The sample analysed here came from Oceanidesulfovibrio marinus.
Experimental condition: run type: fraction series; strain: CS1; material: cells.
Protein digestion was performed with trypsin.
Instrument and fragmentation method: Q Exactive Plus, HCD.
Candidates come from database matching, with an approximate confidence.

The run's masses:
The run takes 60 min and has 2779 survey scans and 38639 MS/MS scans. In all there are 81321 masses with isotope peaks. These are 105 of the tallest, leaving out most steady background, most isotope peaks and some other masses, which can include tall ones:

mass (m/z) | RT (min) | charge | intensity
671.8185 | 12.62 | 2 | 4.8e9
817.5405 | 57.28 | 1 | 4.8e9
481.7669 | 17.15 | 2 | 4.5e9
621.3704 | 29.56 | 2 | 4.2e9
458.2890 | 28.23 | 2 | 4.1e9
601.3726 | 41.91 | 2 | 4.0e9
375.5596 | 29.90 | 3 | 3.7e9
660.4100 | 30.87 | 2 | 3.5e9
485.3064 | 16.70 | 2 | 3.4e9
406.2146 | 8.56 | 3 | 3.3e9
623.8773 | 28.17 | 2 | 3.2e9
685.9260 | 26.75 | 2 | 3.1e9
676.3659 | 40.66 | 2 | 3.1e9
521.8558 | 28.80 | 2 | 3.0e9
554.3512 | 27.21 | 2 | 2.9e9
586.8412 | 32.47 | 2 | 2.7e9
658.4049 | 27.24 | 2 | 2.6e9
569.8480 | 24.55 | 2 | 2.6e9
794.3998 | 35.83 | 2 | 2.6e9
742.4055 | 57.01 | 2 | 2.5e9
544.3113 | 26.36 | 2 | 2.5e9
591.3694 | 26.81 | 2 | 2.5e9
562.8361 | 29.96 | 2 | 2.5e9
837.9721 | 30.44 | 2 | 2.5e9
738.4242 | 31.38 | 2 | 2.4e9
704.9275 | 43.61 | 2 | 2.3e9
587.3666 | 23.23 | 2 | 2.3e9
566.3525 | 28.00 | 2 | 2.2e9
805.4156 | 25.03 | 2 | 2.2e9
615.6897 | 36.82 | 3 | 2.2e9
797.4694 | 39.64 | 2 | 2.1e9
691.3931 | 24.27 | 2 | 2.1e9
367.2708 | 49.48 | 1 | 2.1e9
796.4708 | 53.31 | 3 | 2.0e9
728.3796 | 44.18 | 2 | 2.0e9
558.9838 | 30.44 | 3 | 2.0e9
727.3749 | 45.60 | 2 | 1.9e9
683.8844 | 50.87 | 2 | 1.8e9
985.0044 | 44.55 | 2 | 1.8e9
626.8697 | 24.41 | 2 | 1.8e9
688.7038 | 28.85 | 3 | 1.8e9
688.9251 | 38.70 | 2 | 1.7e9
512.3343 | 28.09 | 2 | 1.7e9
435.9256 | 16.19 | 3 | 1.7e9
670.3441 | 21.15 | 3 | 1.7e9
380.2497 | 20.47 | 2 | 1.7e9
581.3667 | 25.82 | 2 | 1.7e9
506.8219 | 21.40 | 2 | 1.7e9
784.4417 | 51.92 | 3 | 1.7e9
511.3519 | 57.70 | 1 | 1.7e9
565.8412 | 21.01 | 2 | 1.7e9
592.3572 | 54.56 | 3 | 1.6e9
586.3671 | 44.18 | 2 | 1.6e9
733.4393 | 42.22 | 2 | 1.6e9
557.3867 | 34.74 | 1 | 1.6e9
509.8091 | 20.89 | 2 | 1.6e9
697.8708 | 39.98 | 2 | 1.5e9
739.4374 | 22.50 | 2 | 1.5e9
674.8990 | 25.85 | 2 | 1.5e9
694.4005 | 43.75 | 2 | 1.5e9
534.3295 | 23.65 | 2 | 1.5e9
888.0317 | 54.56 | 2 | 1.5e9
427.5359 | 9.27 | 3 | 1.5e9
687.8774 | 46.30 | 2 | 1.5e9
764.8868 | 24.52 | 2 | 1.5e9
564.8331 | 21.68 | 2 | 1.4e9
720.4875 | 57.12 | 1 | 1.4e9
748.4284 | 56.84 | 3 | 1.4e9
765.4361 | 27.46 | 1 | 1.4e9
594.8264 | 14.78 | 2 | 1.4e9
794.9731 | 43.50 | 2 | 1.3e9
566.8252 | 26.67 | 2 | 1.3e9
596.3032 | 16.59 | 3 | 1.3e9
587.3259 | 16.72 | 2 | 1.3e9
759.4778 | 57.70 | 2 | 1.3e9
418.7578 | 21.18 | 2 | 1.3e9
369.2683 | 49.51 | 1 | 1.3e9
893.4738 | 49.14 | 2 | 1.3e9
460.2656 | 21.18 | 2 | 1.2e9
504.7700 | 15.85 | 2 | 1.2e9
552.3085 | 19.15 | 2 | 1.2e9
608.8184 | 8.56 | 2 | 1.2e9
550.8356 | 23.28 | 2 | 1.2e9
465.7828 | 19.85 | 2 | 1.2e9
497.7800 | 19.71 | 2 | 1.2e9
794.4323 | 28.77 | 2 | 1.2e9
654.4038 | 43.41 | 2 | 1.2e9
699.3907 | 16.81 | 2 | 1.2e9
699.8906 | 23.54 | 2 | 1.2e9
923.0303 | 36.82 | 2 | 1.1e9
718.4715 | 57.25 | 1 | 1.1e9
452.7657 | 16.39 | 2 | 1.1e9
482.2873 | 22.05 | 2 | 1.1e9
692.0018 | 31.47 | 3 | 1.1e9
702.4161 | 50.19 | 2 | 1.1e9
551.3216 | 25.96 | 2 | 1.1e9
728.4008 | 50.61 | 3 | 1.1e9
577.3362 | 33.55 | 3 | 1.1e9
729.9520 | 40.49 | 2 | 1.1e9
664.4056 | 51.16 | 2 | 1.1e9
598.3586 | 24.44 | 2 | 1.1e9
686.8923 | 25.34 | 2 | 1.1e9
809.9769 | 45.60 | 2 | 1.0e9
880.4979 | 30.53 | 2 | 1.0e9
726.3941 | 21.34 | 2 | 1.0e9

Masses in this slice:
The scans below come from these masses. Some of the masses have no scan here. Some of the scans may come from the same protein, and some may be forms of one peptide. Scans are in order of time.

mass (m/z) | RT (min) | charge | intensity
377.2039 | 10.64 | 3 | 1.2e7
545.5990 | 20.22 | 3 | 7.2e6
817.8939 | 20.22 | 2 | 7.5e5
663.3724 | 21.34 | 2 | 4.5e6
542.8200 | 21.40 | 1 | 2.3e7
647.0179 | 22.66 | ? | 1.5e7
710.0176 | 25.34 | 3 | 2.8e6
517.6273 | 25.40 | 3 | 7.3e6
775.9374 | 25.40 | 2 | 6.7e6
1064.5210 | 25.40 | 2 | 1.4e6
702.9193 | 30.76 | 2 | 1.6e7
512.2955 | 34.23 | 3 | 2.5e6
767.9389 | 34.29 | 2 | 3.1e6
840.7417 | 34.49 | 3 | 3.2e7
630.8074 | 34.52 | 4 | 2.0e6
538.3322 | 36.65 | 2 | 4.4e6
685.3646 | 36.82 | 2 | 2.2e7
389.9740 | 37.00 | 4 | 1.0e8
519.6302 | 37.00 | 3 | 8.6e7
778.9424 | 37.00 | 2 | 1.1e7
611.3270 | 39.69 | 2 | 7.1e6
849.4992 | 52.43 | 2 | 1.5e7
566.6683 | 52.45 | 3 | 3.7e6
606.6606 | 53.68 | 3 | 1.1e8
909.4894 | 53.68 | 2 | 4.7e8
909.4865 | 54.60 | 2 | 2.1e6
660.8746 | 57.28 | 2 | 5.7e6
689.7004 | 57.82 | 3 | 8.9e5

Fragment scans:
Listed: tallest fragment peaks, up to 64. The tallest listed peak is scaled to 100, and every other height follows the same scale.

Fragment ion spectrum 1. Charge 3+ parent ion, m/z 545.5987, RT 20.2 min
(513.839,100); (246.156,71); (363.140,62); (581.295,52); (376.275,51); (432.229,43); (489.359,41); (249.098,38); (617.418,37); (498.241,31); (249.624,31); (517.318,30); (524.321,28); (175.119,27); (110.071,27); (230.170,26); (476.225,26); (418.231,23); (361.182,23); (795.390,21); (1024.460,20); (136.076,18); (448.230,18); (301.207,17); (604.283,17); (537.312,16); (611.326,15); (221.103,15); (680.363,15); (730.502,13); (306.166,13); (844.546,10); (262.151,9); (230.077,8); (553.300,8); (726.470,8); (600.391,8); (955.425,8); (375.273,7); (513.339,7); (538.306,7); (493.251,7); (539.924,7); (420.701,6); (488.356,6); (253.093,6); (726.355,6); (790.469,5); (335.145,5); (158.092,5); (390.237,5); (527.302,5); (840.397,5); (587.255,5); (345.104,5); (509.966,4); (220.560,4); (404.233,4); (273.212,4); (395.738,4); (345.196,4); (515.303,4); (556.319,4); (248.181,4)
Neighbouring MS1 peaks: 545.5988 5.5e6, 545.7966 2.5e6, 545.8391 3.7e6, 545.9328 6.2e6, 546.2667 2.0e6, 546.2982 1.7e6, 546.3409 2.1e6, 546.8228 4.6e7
Matches:
1) (+229.16)-GMYVDNDLHDAR (confidence 0.99)
Peak labels: 110.071: Imm-H, 136.076: Imm-Y, 158.092: y(1)-NH3+, 175.119: y(1)+, 230.170: intact tag, 246.156: y(2)+, 249.624: y(4)++, 306.166: y(5)++, 345.104: DND internal, 361.182: y(3)+, 390.237: a(2)+, 418.231: b(2)+, 420.701: y(7)++, 498.241: y(4)+, 539.924: precursor-NH3+++, 553.300: a(3)+, 581.295: b(3)+, 611.326: y(5)+, 680.363: b(4)+, 726.355: y(6)+, 795.390: b(5)+, 840.397: y(7)+, 955.425: y(8)+, 1024.460: b(7)+

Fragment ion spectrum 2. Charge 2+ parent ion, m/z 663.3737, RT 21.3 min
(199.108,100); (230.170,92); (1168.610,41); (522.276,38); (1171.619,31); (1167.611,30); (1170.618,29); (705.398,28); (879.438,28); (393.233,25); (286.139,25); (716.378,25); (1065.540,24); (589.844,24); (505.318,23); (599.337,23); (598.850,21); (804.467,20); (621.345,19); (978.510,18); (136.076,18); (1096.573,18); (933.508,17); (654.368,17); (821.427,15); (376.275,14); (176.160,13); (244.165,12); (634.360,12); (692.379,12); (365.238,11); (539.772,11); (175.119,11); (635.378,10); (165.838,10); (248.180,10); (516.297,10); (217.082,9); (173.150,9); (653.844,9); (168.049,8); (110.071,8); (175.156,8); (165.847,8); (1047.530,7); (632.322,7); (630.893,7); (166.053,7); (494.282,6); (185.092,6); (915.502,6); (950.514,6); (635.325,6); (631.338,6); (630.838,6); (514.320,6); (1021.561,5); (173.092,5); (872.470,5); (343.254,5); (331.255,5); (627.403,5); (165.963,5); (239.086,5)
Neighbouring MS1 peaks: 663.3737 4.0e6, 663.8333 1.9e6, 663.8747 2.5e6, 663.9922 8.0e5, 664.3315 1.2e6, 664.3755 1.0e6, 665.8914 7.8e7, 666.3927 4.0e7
Matches:
1) (+229.16)-YEVAEK(+229.16)E (confidence 0.99)
Peak labels: 136.076: Imm-Y, 230.170: intact tag, 365.238: a(1)+, 393.233: b(1)+, 494.282: a(2)+, 505.318: y(2)+, 522.276: b(2)+, 589.844: b(6)++, 621.345: b(3)+, 634.360: y(3)+, 654.368: precursor-H2O++, 692.379: b(4)+, 705.398: y(4)+, 804.467: y(5)+, 821.427: b(5)+, 915.502: y(6)-H2O+, 933.508: y(6)+

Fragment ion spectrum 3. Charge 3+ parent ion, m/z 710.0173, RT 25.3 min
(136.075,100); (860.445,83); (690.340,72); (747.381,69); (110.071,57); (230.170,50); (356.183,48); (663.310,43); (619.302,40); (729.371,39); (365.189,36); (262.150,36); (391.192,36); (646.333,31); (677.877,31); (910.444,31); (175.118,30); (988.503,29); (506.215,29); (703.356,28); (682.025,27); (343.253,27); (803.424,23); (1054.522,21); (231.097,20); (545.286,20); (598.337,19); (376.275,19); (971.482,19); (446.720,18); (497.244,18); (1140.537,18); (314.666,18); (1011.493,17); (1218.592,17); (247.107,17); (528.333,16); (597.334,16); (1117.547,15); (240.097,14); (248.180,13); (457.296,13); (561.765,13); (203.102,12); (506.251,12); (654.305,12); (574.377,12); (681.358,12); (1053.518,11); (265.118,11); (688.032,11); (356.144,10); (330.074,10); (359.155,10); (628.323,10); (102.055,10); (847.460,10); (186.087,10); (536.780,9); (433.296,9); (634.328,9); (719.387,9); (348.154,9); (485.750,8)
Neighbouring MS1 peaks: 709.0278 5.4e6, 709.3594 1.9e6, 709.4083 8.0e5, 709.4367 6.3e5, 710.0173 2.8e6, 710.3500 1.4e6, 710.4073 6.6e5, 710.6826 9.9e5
Matches:
1) (+229.16)-SGGNTTYTEQGLALDESR (confidence 0.99)
Peak labels: 102.055: Imm-E, 136.075: Imm-Y, 175.118: y(1)+, 186.087: QG internal, 203.102: TT internal, 230.170: intact tag, 231.097: TE internal, 247.107: TY-H2O internal, 262.150: y(2)+, 265.118: TY internal, 359.155: TEQ internal, 391.192: y(3)+, 485.750: y(9)-H2O++, 506.215: y(4)+, 545.286: b(4)+, 619.302: y(5)+, 628.323: b(5)-H2O+, 646.333: b(5)+, 690.340: y(6)+, 719.387: a(6)+, 729.371: b(6)-H2O+, 747.381: b(6)+, 803.424: y(7)+, 860.445: y(8)+, 910.444: b(7)+, 971.482: y(9)-NH3+, 988.503: y(9)+, 1011.493: b(8)+, 1117.547: y(10)+, 1140.537: b(9)+, 1218.592: y(11)+

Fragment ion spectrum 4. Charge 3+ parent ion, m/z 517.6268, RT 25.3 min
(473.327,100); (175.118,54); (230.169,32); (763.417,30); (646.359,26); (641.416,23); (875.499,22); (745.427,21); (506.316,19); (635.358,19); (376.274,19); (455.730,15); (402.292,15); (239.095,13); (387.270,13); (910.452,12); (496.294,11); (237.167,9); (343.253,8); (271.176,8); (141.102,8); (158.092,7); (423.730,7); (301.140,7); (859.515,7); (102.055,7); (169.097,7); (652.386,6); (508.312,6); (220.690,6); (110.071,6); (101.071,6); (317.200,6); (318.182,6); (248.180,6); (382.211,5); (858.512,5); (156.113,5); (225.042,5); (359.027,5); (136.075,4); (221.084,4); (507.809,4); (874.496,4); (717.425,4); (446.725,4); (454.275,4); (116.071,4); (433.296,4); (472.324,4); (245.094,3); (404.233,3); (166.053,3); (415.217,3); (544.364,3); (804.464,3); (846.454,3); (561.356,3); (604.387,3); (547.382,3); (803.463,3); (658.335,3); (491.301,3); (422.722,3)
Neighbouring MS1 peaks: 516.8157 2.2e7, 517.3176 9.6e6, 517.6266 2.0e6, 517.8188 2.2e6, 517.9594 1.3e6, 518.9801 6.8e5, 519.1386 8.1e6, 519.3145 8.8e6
Matches:
1) (+229.16)-LYEQM(+15.99)PAPK(+229.16) (confidence 0.99)
Peak labels: 101.071: Imm-Q, 102.055: Imm-E, 136.075: Imm-Y, 230.169: intact tag, 237.167: y(2)++, 343.253: b(1)+, 376.274: y(1)+, 473.327: y(2)+, 496.294: precursor-CH4SO+++, 506.316: b(2)+, 544.364: y(3)+, 635.358: b(3)+, 641.416: y(4)+, 763.417: b(4)+, 846.454: b(5)-CH4SO+, 910.452: b(5)+

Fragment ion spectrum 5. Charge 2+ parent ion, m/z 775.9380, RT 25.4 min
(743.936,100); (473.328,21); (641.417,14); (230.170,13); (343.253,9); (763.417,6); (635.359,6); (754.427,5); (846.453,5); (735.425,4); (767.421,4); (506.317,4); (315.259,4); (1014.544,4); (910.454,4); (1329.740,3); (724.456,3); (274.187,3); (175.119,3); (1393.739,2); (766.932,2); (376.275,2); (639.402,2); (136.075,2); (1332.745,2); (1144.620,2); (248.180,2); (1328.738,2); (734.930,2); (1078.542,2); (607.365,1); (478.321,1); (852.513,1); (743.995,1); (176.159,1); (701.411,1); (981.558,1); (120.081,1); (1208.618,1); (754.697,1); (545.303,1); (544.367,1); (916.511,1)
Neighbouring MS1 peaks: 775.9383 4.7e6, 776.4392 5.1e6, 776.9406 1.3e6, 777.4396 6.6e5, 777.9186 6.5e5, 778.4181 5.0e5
The same neutral mass as scan 4, in a different charge state and at about the same time. The peaks in common include scan 4's b(2)+, b(3)+, b(4)+, b(5)+, y(1)+, y(2)+, y(3)+ and y(4)+.
Matches:
1) (+229.16)-LYEQM(+15.99)PAPK(+229.16) (confidence 0.99)
Peak labels: 136.075: Imm-Y, 230.170: intact tag, 315.259: a(1)+, 343.253: b(1)+, 376.275: y(1)+, 473.328: y(2)+, 478.321: a(2)+, 506.317: b(2)+, 544.367: y(3)+, 607.365: a(3)+, 635.359: b(3)+, 641.417: y(4)+, 724.456: y(5)-CH4SO+, 735.425: a(4)+, 743.936: precursor-CH4SO++, 763.417: b(4)+, 766.932: precursor-H2O++, 767.421: precursor-NH3++, 846.453: b(5)-CH4SO+, 852.513: y(6)-CH4SO+, 910.454: b(5)+, 916.511: y(6)+, 981.558: y(7)-CH4SO+, 1014.544: b(7)-CH4SO+, 1078.542: b(7)+, 1144.620: y(8)-CH4SO+, 1208.618: y(8)+

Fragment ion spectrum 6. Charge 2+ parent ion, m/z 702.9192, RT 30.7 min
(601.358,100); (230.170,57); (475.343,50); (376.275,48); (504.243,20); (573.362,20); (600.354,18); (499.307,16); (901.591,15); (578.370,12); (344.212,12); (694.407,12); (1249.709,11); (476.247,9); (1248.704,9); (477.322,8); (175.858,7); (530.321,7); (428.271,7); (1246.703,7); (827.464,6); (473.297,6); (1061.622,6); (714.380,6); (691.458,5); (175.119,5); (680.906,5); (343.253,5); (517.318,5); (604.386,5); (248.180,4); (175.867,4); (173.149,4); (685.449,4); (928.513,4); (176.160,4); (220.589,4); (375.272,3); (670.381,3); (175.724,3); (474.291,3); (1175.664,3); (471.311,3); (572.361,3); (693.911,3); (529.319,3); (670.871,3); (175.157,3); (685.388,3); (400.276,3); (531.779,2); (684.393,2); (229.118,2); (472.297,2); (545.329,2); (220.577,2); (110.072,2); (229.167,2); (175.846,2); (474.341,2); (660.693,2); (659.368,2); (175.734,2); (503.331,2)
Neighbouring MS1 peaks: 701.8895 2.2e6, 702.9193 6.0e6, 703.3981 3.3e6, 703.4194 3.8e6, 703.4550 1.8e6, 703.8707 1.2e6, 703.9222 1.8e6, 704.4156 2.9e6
Matches:
1) (+229.16)-NC(+57.02)PLLTTK(+229.16) (confidence 0.99)
Peak labels: 230.170: intact tag, 344.212: b(1)+, 376.275: y(1)+, 476.247: a(2)+, 477.322: y(2)+, 504.243: b(2)+, 578.370: y(3)+, 691.458: y(4)+, 693.911: precursor-H2O++, 694.407: precursor-NH3++, 714.380: b(4)+, 827.464: b(5)+, 901.591: y(6)+, 928.513: b(6)+, 1061.622: y(7)+

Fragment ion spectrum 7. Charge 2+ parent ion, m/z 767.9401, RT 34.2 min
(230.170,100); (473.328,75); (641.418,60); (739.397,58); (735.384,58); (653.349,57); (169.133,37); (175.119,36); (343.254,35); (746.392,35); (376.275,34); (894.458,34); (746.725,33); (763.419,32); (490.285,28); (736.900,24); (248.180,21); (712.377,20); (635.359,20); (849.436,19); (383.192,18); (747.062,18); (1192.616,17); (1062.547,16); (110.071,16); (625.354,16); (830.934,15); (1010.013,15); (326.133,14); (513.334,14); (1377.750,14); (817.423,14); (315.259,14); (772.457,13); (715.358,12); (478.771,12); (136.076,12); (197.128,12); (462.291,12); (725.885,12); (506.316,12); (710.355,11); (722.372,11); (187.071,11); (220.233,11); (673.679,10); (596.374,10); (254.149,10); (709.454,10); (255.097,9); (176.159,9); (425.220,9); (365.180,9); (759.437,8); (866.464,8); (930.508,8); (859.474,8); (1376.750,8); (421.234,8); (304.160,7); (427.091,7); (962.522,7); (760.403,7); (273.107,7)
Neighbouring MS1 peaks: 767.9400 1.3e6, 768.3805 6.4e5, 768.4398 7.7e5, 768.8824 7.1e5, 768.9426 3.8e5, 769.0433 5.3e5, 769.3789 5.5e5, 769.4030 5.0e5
Against scan 4, this peptide measures about 15.99 Da lighter. Recurring here: scan 4's b(1)+, b(2)+, b(3)+, b(4)+, y(1)+, y(2)+ and y(4)+. Shifted by that mass: that scan's b(5)+ to 894.458.
Matches:
1) (+229.16)-LYEQMPAPK(+229.16) (confidence 0.99)
Peak labels: 136.076: Imm-Y, 230.170: intact tag, 315.259: a(1)+, 343.254: b(1)+, 376.275: y(1)+, 473.328: y(2)+, 506.316: b(2)+, 635.359: b(3)+, 641.418: y(4)+, 746.392: b(4)-NH3+, 763.419: b(4)+, 772.457: y(5)+, 866.464: a(5)+, 894.458: b(5)+, 1062.547: b(7)+, 1192.616: y(8)+

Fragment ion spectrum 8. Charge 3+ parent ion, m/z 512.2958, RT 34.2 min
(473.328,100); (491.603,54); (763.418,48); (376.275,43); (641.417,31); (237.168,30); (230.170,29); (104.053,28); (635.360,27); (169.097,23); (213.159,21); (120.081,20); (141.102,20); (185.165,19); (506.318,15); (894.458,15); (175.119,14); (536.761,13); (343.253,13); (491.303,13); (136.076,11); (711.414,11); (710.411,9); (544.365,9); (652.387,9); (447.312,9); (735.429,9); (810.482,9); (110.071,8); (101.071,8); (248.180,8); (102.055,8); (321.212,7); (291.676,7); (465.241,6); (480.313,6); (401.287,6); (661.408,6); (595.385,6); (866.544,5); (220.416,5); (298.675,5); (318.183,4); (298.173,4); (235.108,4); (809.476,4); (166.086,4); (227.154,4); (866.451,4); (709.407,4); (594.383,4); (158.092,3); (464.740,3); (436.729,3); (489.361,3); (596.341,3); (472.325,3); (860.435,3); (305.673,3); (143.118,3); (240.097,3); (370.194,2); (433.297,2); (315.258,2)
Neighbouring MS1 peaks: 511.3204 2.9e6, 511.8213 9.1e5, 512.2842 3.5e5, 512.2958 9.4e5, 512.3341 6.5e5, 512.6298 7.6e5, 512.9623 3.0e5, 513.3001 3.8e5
The same neutral mass as scan 7, at another charge and at about the same time. Shared peaks include scan 7's b(1)+, b(2)+, b(3)+, b(4)+, b(5)+, y(1)+, y(2)+ and y(4)+.
Matches:
1) (+229.16)-LYEQMPAPK(+229.16) (confidence 0.99)
Peak labels: 101.071: Imm-Q, 102.055: Imm-E, 104.053: Imm-M, 136.076: Imm-Y, 141.102: PA-CO internal, 169.097: PA internal, 230.170: intact tag, 237.168: y(2)++, 315.258: a(1)+, 321.212: y(4)++, 343.253: b(1)+, 376.275: y(1)+, 473.328: y(2)+, 506.318: b(2)+, 544.365: y(3)+, 635.360: b(3)+, 641.417: y(4)+, 763.418: b(4)+, 894.458: b(5)+

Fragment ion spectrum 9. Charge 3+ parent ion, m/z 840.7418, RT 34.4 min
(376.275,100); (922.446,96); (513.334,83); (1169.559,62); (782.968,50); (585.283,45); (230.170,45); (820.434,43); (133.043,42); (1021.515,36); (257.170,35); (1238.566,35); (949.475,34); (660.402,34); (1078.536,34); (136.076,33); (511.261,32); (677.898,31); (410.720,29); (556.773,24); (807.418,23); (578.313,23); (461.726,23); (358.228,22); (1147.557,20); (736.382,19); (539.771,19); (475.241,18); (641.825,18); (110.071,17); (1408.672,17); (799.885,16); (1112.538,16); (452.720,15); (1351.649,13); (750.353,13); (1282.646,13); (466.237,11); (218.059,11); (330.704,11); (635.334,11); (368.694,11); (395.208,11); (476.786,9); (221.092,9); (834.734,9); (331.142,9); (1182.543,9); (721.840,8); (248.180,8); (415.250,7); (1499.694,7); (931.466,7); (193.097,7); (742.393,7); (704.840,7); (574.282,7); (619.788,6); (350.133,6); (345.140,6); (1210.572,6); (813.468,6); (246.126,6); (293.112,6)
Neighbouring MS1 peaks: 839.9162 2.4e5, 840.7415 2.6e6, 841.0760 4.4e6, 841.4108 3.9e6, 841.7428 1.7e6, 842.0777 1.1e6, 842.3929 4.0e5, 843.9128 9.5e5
Matches:
1) (+229.16)-QGYGTADVGC(+57.02)IGYEC(+57.02)FHK(+229.16) (confidence 0.99)
Peak labels: 110.071: Imm-H, 133.043: Imm-C(cam), 136.076: Imm-Y, 193.097: GY-CO internal, 218.059: GC(+57.02) internal, 221.092: GY internal, 230.170: intact tag, 257.170: y(2)++, 293.112: YE internal, 330.704: y(3)++, 331.142: GC(+57.02)I internal, 345.140: GTAD internal, 350.133: GYE internal, 358.228: b(1)+, 376.275: y(1)+, 410.720: y(4)++, 415.250: b(2)+, 466.237: y(5)-H2O++, 475.241: y(5)++, 513.334: y(2)+, 556.773: y(6)++, 578.313: b(3)+, 585.283: y(7)++, 635.334: b(4)+, 641.825: y(8)++, 660.402: y(3)+, 721.840: y(9)++, 736.382: b(5)+, 750.353: y(10)++, 799.885: y(11)++, 807.418: b(6)+, 820.434: y(4)+, 834.734: precursor-H2O+++, 922.446: b(7)+, 931.466: y(5)-H2O+, 949.475: y(5)+, 1021.515: b(8)+, 1078.536: b(9)+, 1112.538: y(6)+, 1169.559: y(7)+, 1210.572: a(10)+, 1238.566: b(10)+, 1282.646: y(8)+, 1351.649: b(11)+, 1408.672: b(12)+, 1499.694: y(10)+

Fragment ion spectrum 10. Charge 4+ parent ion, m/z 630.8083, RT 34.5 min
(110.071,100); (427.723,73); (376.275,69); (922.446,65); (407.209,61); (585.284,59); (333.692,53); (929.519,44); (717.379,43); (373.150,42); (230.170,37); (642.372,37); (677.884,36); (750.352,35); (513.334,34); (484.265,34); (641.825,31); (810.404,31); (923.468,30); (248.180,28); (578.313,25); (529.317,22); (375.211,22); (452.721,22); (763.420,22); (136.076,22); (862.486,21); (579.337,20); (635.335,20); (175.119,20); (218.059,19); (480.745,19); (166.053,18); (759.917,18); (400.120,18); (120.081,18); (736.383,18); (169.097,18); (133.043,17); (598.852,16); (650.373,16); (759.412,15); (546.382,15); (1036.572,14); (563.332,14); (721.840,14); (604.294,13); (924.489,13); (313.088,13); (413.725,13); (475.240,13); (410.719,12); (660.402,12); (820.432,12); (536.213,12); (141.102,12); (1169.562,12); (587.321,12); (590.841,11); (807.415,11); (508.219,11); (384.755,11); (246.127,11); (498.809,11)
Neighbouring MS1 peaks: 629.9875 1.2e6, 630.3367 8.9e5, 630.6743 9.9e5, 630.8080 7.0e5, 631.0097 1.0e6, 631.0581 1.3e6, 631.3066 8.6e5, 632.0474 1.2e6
Same neutral mass as scan 9, in a different charge state and at about the same time. Shared peaks include scan 9's y(4)+, y(4)++, y(5)++, y(7)+, y(7)++, y(8)++, y(9)++ and y(10)++.
Matches:
1) (+229.16)-QGYGTADVGC(+57.02)IGYEC(+57.02)FHK(+229.16) (confidence 0.99)
Peak labels: 110.071: Imm-H, 120.081: Imm-F, 133.043: Imm-C(cam), 136.076: Imm-Y, 230.170: intact tag, 376.275: y(1)+, 410.719: y(4)++, 475.240: y(5)++, 513.334: y(2)+, 578.313: b(3)+, 585.284: y(7)++, 635.335: b(4)+, 641.825: y(8)++, 660.402: y(3)+, 721.840: y(9)++, 736.383: b(5)+, 750.352: y(10)++, 807.415: b(6)+, 820.432: y(4)+, 922.446: b(7)+, 1169.562: y(7)+

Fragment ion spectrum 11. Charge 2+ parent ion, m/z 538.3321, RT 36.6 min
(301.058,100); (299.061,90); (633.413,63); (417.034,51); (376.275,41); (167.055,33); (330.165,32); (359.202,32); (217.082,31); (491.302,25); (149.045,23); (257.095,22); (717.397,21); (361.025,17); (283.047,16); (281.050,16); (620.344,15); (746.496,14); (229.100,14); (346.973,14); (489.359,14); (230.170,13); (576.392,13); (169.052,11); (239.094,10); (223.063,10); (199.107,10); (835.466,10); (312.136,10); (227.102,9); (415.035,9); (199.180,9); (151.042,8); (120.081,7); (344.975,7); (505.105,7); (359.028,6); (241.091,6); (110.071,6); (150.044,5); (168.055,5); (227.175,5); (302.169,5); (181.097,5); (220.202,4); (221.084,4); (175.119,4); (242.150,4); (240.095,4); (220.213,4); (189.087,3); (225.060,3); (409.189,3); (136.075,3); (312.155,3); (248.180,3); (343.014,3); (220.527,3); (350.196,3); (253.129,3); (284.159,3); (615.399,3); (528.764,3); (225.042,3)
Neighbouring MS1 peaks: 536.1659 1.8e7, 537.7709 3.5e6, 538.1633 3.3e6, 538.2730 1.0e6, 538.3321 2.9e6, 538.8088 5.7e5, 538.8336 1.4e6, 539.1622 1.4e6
Matches:
1) TDLLGSLK(+229.16) (confidence 0.99)
Peak labels: 189.087: a(2)+, 217.082: b(2)+, 230.170: intact tag, 302.169: a(3)+, 312.155: b(3)-H2O+, 330.165: b(3)+, 376.275: y(1)+, 489.359: y(2)+, 576.392: y(3)+, 615.399: y(4)-H2O+, 633.413: y(4)+, 746.496: y(5)+

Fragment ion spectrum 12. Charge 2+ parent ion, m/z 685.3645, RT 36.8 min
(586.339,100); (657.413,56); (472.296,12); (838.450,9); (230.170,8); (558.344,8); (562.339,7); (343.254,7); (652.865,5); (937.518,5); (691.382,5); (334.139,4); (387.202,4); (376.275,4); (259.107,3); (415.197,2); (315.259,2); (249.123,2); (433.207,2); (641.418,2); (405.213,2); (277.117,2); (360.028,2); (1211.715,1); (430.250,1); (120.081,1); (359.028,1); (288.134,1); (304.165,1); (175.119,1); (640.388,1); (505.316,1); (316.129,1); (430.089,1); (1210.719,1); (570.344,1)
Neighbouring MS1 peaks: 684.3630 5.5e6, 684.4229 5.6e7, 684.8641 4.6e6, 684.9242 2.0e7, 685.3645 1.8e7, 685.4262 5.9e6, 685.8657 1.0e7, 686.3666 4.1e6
Matches:
1) EFGVVFEGEK(+229.16) (confidence 0.99)
Peak labels: 120.081: Imm-F, 230.170: intact tag, 249.123: a(2)+, 259.107: b(2)-H2O+, 277.117: b(2)+, 316.129: b(3)-H2O+, 334.139: b(3)+, 376.275: y(1)+, 405.213: a(4)+, 415.197: b(4)-H2O+, 433.207: b(4)+, 505.316: y(2)+, 562.339: y(3)+, 691.382: y(4)+, 838.450: y(5)+, 937.518: y(6)+

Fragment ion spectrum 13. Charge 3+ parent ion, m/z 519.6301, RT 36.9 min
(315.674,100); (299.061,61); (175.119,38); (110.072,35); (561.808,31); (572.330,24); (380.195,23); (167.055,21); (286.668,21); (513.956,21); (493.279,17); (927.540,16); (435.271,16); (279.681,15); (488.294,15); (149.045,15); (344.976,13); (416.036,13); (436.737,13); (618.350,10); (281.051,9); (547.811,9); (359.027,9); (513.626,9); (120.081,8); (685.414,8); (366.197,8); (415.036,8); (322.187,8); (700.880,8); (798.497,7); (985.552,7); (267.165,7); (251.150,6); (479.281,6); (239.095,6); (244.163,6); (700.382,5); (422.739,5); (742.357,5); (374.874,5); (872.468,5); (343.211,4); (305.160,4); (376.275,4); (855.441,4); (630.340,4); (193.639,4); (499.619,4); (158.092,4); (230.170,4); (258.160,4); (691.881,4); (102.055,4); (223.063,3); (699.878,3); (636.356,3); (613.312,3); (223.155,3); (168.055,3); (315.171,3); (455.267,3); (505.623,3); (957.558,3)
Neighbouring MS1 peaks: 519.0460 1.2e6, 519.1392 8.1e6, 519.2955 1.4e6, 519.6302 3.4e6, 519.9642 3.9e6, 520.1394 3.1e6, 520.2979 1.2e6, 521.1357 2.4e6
Matches:
1) (+229.16)-REDELLHLFR (confidence 0.99)
Peak labels: 102.055: Imm-E, 110.072: Imm-H, 120.081: Imm-F, 158.092: y(1)-NH3+, 175.119: y(1)+, 193.639: b(1)++, 223.155: LH-CO internal, 230.170: intact tag, 251.150: LH internal, 258.160: b(2)++, 286.668: y(4)++, 305.160: y(2)-NH3+, 315.674: b(3)++, 322.187: y(2)+, 343.211: y(5)++, 380.195: b(4)++, 435.271: y(3)+, 436.737: b(5)++, 455.267: y(7)-H2O++, 493.279: b(6)++, 513.626: precursor-H2O+++, 513.956: precursor-NH3+++, 561.808: b(7)++, 572.330: y(4)+, 613.312: b(3)-NH3+, 618.350: b(8)++, 630.340: b(3)+, 685.414: y(5)+, 691.881: b(9)++, 742.357: b(4)-NH3+, 798.497: y(6)+, 855.441: b(5)-NH3+, 872.468: b(5)+, 927.540: y(7)+, 957.558: a(6)+, 985.552: b(6)+

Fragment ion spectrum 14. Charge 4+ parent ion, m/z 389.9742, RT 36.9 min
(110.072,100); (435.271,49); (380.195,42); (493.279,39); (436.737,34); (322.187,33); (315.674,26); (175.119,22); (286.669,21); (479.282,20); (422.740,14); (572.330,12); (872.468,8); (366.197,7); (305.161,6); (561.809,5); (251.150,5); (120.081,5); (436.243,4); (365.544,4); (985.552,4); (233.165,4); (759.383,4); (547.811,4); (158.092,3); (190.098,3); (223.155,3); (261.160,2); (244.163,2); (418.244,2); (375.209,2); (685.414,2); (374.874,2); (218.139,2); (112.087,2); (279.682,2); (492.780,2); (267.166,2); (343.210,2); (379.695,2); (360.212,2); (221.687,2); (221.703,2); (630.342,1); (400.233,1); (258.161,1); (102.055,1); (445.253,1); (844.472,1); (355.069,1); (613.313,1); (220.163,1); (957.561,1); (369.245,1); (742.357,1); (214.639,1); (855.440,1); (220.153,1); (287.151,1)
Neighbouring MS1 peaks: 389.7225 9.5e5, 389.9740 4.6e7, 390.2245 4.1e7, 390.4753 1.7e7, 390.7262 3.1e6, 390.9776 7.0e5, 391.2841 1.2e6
The same neutral mass as scan 13, in a different charge state and at about the same time. The peaks in common include that scan's b(7)++, y(1)+, y(2)+, y(3)+, y(4)+, y(4)++, y(5)+ and y(5)++.
Matches:
1) (+229.16)-REDELLHLFR (confidence 0.99)
Peak labels: 102.055: Imm-E, 110.072: Imm-H, 112.087: Imm-R-NH3, 120.081: Imm-F, 158.092: y(1)-NH3+, 175.119: y(1)+, 218.139: y(3)++, 223.155: LH-CO internal, 233.165: LF-CO internal, 251.150: LH internal, 258.161: b(2)++, 261.160: LF internal, 286.669: y(4)++, 305.161: y(2)-NH3+, 315.674: b(3)++, 322.187: y(2)+, 343.210: y(5)++, 374.874: b(7)+++, 375.209: b(7)+++ isotope, 380.195: b(4)++, 418.244: y(3)-NH3+, 435.271: y(3)+, 436.737: b(5)++, 493.279: b(6)++, 561.809: b(7)++, 572.330: y(4)+, 613.313: b(3)-NH3+, 630.342: b(3)+, 685.414: y(5)+, 742.357: b(4)-NH3+, 759.383: b(4)+, 844.472: a(5)+, 855.440: b(5)-NH3+, 872.468: b(5)+, 957.561: a(6)+, 985.552: b(6)+

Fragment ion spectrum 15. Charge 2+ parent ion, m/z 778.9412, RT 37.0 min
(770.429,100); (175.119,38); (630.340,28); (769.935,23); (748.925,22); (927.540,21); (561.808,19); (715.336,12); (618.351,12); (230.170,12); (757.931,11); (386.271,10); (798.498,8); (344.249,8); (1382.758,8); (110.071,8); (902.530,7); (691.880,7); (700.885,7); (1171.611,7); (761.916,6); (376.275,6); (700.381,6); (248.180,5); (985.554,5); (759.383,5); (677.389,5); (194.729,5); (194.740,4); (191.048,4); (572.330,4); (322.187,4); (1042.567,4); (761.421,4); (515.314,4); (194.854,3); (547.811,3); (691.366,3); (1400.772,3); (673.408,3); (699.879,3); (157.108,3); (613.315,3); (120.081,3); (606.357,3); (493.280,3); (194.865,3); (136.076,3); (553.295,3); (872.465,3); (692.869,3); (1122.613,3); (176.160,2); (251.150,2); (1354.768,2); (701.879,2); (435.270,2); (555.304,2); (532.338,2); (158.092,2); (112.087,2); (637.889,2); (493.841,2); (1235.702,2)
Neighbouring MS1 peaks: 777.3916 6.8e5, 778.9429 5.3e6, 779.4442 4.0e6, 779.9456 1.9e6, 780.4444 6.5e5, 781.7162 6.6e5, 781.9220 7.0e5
Same neutral mass as scan 14, at another charge and at about the same time. The peaks in common include that scan's b(5)+, b(6)+, b(6)++, b(7)++, y(1)+, y(2)+, y(3)+ and y(4)+.
Matches:
1) (+229.16)-REDELLHLFR (confidence 0.99)
Peak labels: 110.071: Imm-H, 112.087: Imm-R-NH3, 120.081: Imm-F, 157.108: y(1)-H2O+, 158.092: y(1)-NH3+, 175.119: y(1)+, 230.170: intact tag, 251.150: LH internal, 322.187: y(2)+, 386.271: b(1)+, 435.270: y(3)+, 493.280: b(6)++, 515.314: b(2)+, 553.295: b(7)-NH3++, 555.304: y(4)-NH3+, 561.808: b(7)++, 572.330: y(4)+, 613.315: b(3)-NH3+, 618.351: b(8)++, 630.340: b(3)+, 691.880: b(9)++, 759.383: b(4)+, 769.935: precursor-H2O++, 770.429: precursor-NH3++, 798.498: y(6)+, 872.465: b(5)+, 927.540: y(7)+, 985.554: b(6)+, 1042.567: y(8)+, 1122.613: b(7)+, 1171.611: y(9)+, 1235.702: b(8)+, 1354.768: a(9)+, 1382.758: b(9)+

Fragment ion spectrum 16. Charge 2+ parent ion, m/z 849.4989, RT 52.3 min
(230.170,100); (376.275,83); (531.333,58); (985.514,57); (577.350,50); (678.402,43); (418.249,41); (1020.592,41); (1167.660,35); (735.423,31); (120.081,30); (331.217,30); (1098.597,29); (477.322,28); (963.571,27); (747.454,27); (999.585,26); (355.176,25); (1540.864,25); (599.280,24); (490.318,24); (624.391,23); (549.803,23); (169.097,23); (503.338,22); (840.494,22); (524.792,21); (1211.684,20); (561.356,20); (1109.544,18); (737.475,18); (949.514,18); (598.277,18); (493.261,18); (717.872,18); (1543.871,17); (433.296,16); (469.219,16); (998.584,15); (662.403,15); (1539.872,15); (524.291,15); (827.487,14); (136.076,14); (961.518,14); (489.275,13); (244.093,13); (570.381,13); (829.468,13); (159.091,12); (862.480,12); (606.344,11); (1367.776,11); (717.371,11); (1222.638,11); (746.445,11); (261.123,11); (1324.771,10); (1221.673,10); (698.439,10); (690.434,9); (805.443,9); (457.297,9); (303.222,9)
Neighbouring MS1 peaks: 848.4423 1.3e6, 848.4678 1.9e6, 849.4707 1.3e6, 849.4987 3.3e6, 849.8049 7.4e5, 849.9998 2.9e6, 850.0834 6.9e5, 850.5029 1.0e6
Matches:
1) (+229.16)-TSIFGPELFTK(+229.16) (confidence 0.99)
Peak labels: 120.081: Imm-F, 230.170: intact tag, 303.222: a(1)+, 331.217: b(1)+, 376.275: y(1)+, 418.249: b(2)+, 477.322: y(2)+, 503.338: a(3)+, 531.333: b(3)+, 624.391: y(3)+, 678.402: b(4)+, 735.423: b(5)+, 737.475: y(4)+, 840.494: precursor-H2O++, 961.518: b(7)+, 963.571: y(6)+, 1020.592: y(7)+, 1167.660: y(8)+, 1221.673: b(9)+, 1367.776: y(10)+
Probable co-eluting peptide: (+229.16)-VQIQDGDILLLC(+57.02)SDGLSNK(+229.16)/3 at m/z 849.47, with 457.297: b(2)+, 490.318: y(2)+, 570.381: b(3)+, 577.350: y(3)+, 690.434: y(4)+, 698.439: b(4)+, 747.454: y(5)+, 862.480: y(6)+, 949.514: y(7)+, 985.514: b(7)+, 1098.597: b(8)+, 1109.544: y(8)+, 1211.684: b(9)+, 1324.771: b(10)+

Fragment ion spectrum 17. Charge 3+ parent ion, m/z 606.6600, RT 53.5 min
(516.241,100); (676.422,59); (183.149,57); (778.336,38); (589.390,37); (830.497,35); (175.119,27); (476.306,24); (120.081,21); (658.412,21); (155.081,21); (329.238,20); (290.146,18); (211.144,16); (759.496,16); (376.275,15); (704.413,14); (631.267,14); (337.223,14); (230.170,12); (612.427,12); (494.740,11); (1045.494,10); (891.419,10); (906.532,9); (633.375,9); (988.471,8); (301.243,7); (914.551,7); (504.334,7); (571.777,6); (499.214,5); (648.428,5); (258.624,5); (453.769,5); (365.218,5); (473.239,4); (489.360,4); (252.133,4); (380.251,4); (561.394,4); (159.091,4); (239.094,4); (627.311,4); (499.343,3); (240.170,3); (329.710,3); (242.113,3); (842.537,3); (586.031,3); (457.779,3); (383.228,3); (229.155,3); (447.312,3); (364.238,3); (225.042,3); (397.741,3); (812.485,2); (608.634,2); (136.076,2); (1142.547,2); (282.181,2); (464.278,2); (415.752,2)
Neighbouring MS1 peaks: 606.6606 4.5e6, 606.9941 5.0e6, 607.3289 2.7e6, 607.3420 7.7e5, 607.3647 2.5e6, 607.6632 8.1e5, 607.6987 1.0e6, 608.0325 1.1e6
Matches:
1) (+229.16)-VFLSPGPIFDPEDR (confidence 0.99)
Peak labels: 120.081: Imm-F, 155.081: PG internal, 175.119: y(1)+, 183.149: PI-CO internal, 211.144: PI internal, 230.170: intact tag, 242.113: SPG internal, 252.133: PGP internal, 258.624: y(4)++, 290.146: y(2)+, 301.243: a(1)+, 329.238: b(1)+, 365.218: PGPI internal, 473.239: PIFD internal, 476.306: b(2)+, 494.740: y(8)++, 499.214: y(4)-NH3+, 516.241: y(4)+, 561.394: a(3)+, 571.777: y(10)++, 589.390: b(3)+, 627.311: PGPIFD internal, 631.267: y(5)+, 648.428: a(4)+, 658.412: b(4)-H2O+, 676.422: b(4)+, 778.336: y(6)+, 812.485: b(6)-H2O+, 830.497: b(6)+, 891.419: y(7)+, 988.471: y(8)+, 1045.494: y(9)+, 1142.547: y(10)+
Probable co-eluting peptide: (+229.16)-LVGIFM(+15.99)PLAEQK(+229.16)/3 at m/z 607.36, with 376.275: y(1)+, 499.343: b(3)+, 504.334: y(2)+, 612.427: b(4)+, 633.375: y(3)+, 704.413: y(4)+, 759.496: b(5)+, 906.532: b(6)+, 914.551: y(6)+

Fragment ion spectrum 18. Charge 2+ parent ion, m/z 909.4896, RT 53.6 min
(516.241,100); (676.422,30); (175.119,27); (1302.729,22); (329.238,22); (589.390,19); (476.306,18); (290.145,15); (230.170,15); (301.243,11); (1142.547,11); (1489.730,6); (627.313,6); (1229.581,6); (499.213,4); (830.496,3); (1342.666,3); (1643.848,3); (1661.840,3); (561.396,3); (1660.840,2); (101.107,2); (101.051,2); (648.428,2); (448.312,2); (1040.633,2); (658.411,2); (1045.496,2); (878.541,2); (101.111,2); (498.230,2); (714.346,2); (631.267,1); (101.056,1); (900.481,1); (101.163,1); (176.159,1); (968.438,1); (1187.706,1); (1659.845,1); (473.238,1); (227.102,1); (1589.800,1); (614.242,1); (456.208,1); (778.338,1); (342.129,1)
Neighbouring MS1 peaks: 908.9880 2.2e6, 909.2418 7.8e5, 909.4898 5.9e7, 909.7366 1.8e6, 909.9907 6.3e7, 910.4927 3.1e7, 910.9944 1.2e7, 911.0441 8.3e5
The same neutral mass as scan 17, at another charge and at about the same time. Shared peaks include that scan's b(6)+, y(1)+, y(2)+, y(4)+, y(5)+, y(6)+, y(9)+ and y(10)+.
Matches:
1) (+229.16)-VFLSPGPIFDPEDR (confidence 0.99)
Peak labels: 175.119: y(1)+, 227.102: PE internal, 230.170: intact tag, 290.145: y(2)+, 301.243: a(1)+, 329.238: b(1)+, 342.129: DPE internal, 448.312: a(2)+, 473.238: PIFD internal, 476.306: b(2)+, 498.230: y(4)-H2O+, 499.213: y(4)-NH3+, 516.241: y(4)+, 561.396: a(3)+, 589.390: b(3)+, 614.242: y(5)-NH3+, 627.313: PGPIFD internal, 631.267: y(5)+, 648.428: a(4)+, 658.411: b(4)-H2O+, 676.422: b(4)+, 778.338: y(6)+, 830.496: b(6)+, 900.481: precursor-H2O++, 1040.633: b(8)+, 1045.496: y(9)+, 1142.547: y(10)+, 1187.706: b(9)+, 1229.581: y(11)+, 1302.729: b(10)+, 1342.666: y(12)+, 1489.730: y(13)+, 1643.848: b(13)+

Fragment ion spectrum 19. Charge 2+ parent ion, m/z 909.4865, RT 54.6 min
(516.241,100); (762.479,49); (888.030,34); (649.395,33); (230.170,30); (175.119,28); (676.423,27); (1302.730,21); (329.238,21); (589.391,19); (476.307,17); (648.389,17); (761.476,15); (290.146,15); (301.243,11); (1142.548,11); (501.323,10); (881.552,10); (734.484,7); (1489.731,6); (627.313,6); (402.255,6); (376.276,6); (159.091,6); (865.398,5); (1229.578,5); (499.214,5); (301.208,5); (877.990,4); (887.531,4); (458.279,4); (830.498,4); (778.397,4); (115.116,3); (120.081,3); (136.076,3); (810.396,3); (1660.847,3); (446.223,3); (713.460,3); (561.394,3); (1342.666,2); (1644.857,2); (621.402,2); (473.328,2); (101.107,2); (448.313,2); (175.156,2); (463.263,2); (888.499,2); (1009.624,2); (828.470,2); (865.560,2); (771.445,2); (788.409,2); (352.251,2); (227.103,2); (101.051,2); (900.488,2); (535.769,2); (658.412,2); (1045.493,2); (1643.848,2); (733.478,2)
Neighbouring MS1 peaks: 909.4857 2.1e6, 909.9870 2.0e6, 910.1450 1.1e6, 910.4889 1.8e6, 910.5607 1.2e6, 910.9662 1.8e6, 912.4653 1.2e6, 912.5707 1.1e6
Same neutral mass as scan 17, at another charge. The peaks in common include that scan's b(3)+, b(4)+, b(6)+, y(1)+, y(2)+, y(4)+, y(9)+ and y(10)+.
Matches:
1) (+229.16)-VFLSPGPIFDPEDR (confidence 0.99)
Peak labels: 120.081: Imm-F, 175.119: y(1)+, 227.103: PE internal, 230.170: intact tag, 290.146: y(2)+, 301.243: a(1)+, 329.238: b(1)+, 448.313: a(2)+, 476.307: b(2)+, 499.214: y(4)-NH3+, 516.241: y(4)+, 561.394: a(3)+, 589.391: b(3)+, 627.313: PGPIFD internal, 658.412: b(4)-H2O+, 676.423: b(4)+, 830.498: b(6)+, 900.488: precursor-H2O++, 1045.493: y(9)+, 1142.548: y(10)+, 1229.578: y(11)+, 1302.730: b(10)+, 1342.666: y(12)+, 1489.731: y(13)+, 1643.848: b(13)+, 1644.857: b(13)+ isotope

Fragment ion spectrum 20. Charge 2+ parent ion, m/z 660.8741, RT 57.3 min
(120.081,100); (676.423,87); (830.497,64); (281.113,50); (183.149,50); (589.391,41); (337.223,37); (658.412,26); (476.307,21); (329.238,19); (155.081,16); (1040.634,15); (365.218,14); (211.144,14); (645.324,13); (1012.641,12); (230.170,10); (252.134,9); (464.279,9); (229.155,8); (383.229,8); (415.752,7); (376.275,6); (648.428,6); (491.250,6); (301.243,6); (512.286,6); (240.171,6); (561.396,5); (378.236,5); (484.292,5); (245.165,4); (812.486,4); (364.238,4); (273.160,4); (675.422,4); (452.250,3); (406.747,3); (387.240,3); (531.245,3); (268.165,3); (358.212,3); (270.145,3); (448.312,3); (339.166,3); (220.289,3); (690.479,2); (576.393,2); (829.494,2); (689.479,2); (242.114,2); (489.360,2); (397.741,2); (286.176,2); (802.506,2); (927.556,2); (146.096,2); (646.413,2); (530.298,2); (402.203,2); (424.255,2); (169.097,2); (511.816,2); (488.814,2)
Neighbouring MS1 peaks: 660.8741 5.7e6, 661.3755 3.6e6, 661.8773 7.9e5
Relative to scan 17, the neutral mass is about 497.22 Da lighter. The peaks in common include that scan's b(1)+, b(2)+, b(3)+, b(4)+ and b(6)+. Shifted by that mass: that scan's y(6)+ to 281.113 (y(2)+ here), y(8)+ to 491.250 (y(4)+ here), y(10)+ to 645.324 (y(6)+ here).
Matches:
1) (+229.16)-VFLSPGPIFD (confidence 0.99)
Peak labels: 120.081: Imm-F, 155.081: PG internal, 183.149: PI-CO internal, 211.144: PI internal, 230.170: intact tag, 242.114: SPG internal, 252.134: PGP internal, 268.165: GPI internal, 281.113: y(2)+, 301.243: a(1)+, 329.238: b(1)+, 339.166: SPGP internal, 358.212: PIF internal, 365.218: PGPI internal, 448.312: a(2)+, 476.307: b(2)+, 491.250: y(4)+, 512.286: PGPIF internal, 561.396: a(3)+, 589.391: b(3)+, 645.324: y(6)+, 648.428: a(4)+, 658.412: b(4)-H2O+, 676.423: b(4)+, 802.506: a(6)+, 812.486: b(6)-H2O+, 830.497: b(6)+, 927.556: b(7)+, 1012.641: a(8)+, 1040.634: b(8)+

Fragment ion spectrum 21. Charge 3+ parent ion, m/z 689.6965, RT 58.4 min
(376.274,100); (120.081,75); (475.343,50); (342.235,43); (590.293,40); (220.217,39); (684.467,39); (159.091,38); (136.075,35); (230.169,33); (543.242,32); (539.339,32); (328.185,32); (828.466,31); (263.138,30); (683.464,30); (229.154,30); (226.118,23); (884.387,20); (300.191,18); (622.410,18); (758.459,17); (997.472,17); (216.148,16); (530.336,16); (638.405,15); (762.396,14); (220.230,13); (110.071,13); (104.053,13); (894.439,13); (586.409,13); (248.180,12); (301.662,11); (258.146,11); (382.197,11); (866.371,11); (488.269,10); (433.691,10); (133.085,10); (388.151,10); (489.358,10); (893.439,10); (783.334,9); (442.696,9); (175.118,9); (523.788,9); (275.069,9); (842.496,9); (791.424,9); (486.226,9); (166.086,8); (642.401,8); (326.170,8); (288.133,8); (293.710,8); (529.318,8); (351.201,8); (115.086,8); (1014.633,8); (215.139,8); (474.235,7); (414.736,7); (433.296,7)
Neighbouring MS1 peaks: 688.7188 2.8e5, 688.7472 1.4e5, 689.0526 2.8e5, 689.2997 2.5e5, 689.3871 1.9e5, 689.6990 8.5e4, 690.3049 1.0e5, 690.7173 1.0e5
Matches: no peptide assigned

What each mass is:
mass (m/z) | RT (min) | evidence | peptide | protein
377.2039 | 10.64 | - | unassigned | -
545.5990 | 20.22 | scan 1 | (+229.16)-GMYVDNDLHDAR | dTDP-4-dehydrorhamnose reductase (A0ABX6NAM6)
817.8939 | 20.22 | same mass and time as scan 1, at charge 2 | (+229.16)-GMYVDNDLHDAR | dTDP-4-dehydrorhamnose reductase (A0ABX6NAM6)
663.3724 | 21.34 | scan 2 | (+229.16)-YEVAEK(+229.16)E | Response regulator (A0ABX6NFE6)
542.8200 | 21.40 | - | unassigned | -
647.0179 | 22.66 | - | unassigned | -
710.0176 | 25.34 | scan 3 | (+229.16)-SGGNTTYTEQGLALDESR | Response regulator (A0ABX6NFE6)
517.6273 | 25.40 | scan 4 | (+229.16)-LYEQM(+15.99)PAPK(+229.16) | nuoB
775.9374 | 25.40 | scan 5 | (+229.16)-LYEQM(+15.99)PAPK(+229.16) | nuoB
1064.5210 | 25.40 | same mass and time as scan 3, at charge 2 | (+229.16)-SGGNTTYTEQGLALDESR | Response regulator (A0ABX6NFE6)
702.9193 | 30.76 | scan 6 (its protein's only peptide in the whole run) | (+229.16)-NC(+57.02)PLLTTK(+229.16) | Uncharacterized protein (A0A6P1ZE15) (rests on one peptide)
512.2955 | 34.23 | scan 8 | (+229.16)-LYEQMPAPK(+229.16) | nuoB
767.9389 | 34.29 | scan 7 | (+229.16)-LYEQMPAPK(+229.16) | nuoB
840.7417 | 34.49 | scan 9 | (+229.16)-QGYGTADVGC(+57.02)IGYEC(+57.02)FHK(+229.16) | Phenylacetate--CoA ligase (A0A6P1ZHX6)
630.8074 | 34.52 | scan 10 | (+229.16)-QGYGTADVGC(+57.02)IGYEC(+57.02)FHK(+229.16) | Phenylacetate--CoA ligase (A0A6P1ZHX6)
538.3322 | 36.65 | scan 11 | TDLLGSLK(+229.16) | DUF4198 domain-containing protein (A0A6P1ZI31)
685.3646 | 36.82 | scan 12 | EFGVVFEGEK(+229.16) | DUF4198 domain-containing protein (A0A6P1ZI31)
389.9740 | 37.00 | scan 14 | (+229.16)-REDELLHLFR | Phenylacetate--CoA ligase (A0A6P1ZHX6)
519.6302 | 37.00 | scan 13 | (+229.16)-REDELLHLFR | Phenylacetate--CoA ligase (A0A6P1ZHX6)
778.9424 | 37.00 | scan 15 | (+229.16)-REDELLHLFR | Phenylacetate--CoA ligase (A0A6P1ZHX6)
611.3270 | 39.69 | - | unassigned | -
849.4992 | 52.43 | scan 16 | (+229.16)-TSIFGPELFTK(+229.16) | dTDP-4-dehydrorhamnose reductase (A0ABX6NAM6)
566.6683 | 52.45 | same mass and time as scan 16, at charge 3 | (+229.16)-TSIFGPELFTK(+229.16) | dTDP-4-dehydrorhamnose reductase (A0ABX6NAM6)
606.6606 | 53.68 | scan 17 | (+229.16)-VFLSPGPIFDPEDR | Phenylacetate--CoA ligase (A0A6P1ZHX6)
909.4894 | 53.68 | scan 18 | (+229.16)-VFLSPGPIFDPEDR | Phenylacetate--CoA ligase (A0A6P1ZHX6)
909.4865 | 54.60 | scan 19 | (+229.16)-VFLSPGPIFDPEDR | Phenylacetate--CoA ligase (A0A6P1ZHX6)
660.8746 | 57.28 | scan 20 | (+229.16)-VFLSPGPIFD | Phenylacetate--CoA ligase (A0A6P1ZHX6)
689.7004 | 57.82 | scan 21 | unassigned | -

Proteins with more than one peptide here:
- Scans 1 and 16: 2 peptides of dTDP-4-dehydrorhamnose reductase (E8L03_01295, A0ABX6NAM6). These scans cover residues 127-138 and 160-170 of its 293 residues.
- Scans 2 and 3: 2 peptides of Response regulator (E8L03_08795, A0ABX6NFE6). These scans cover residues 120-137 and 220-226 of its 226 residues.
- Scans 9, 10, 13, 14, 15, 17, 18, 19 and 20: 4 peptides of Phenylacetate--CoA ligase (DQK91_10110, A0A6P1ZHX6). These scans cover residues 99-112, 238-255 and 381-390 of its 421 residues.
- Scans 11 and 12: 2 peptides of DUF4198 domain-containing protein (DQK91_11590, A0A6P1ZI31). These scans cover residues 63-80 of its 255 residues.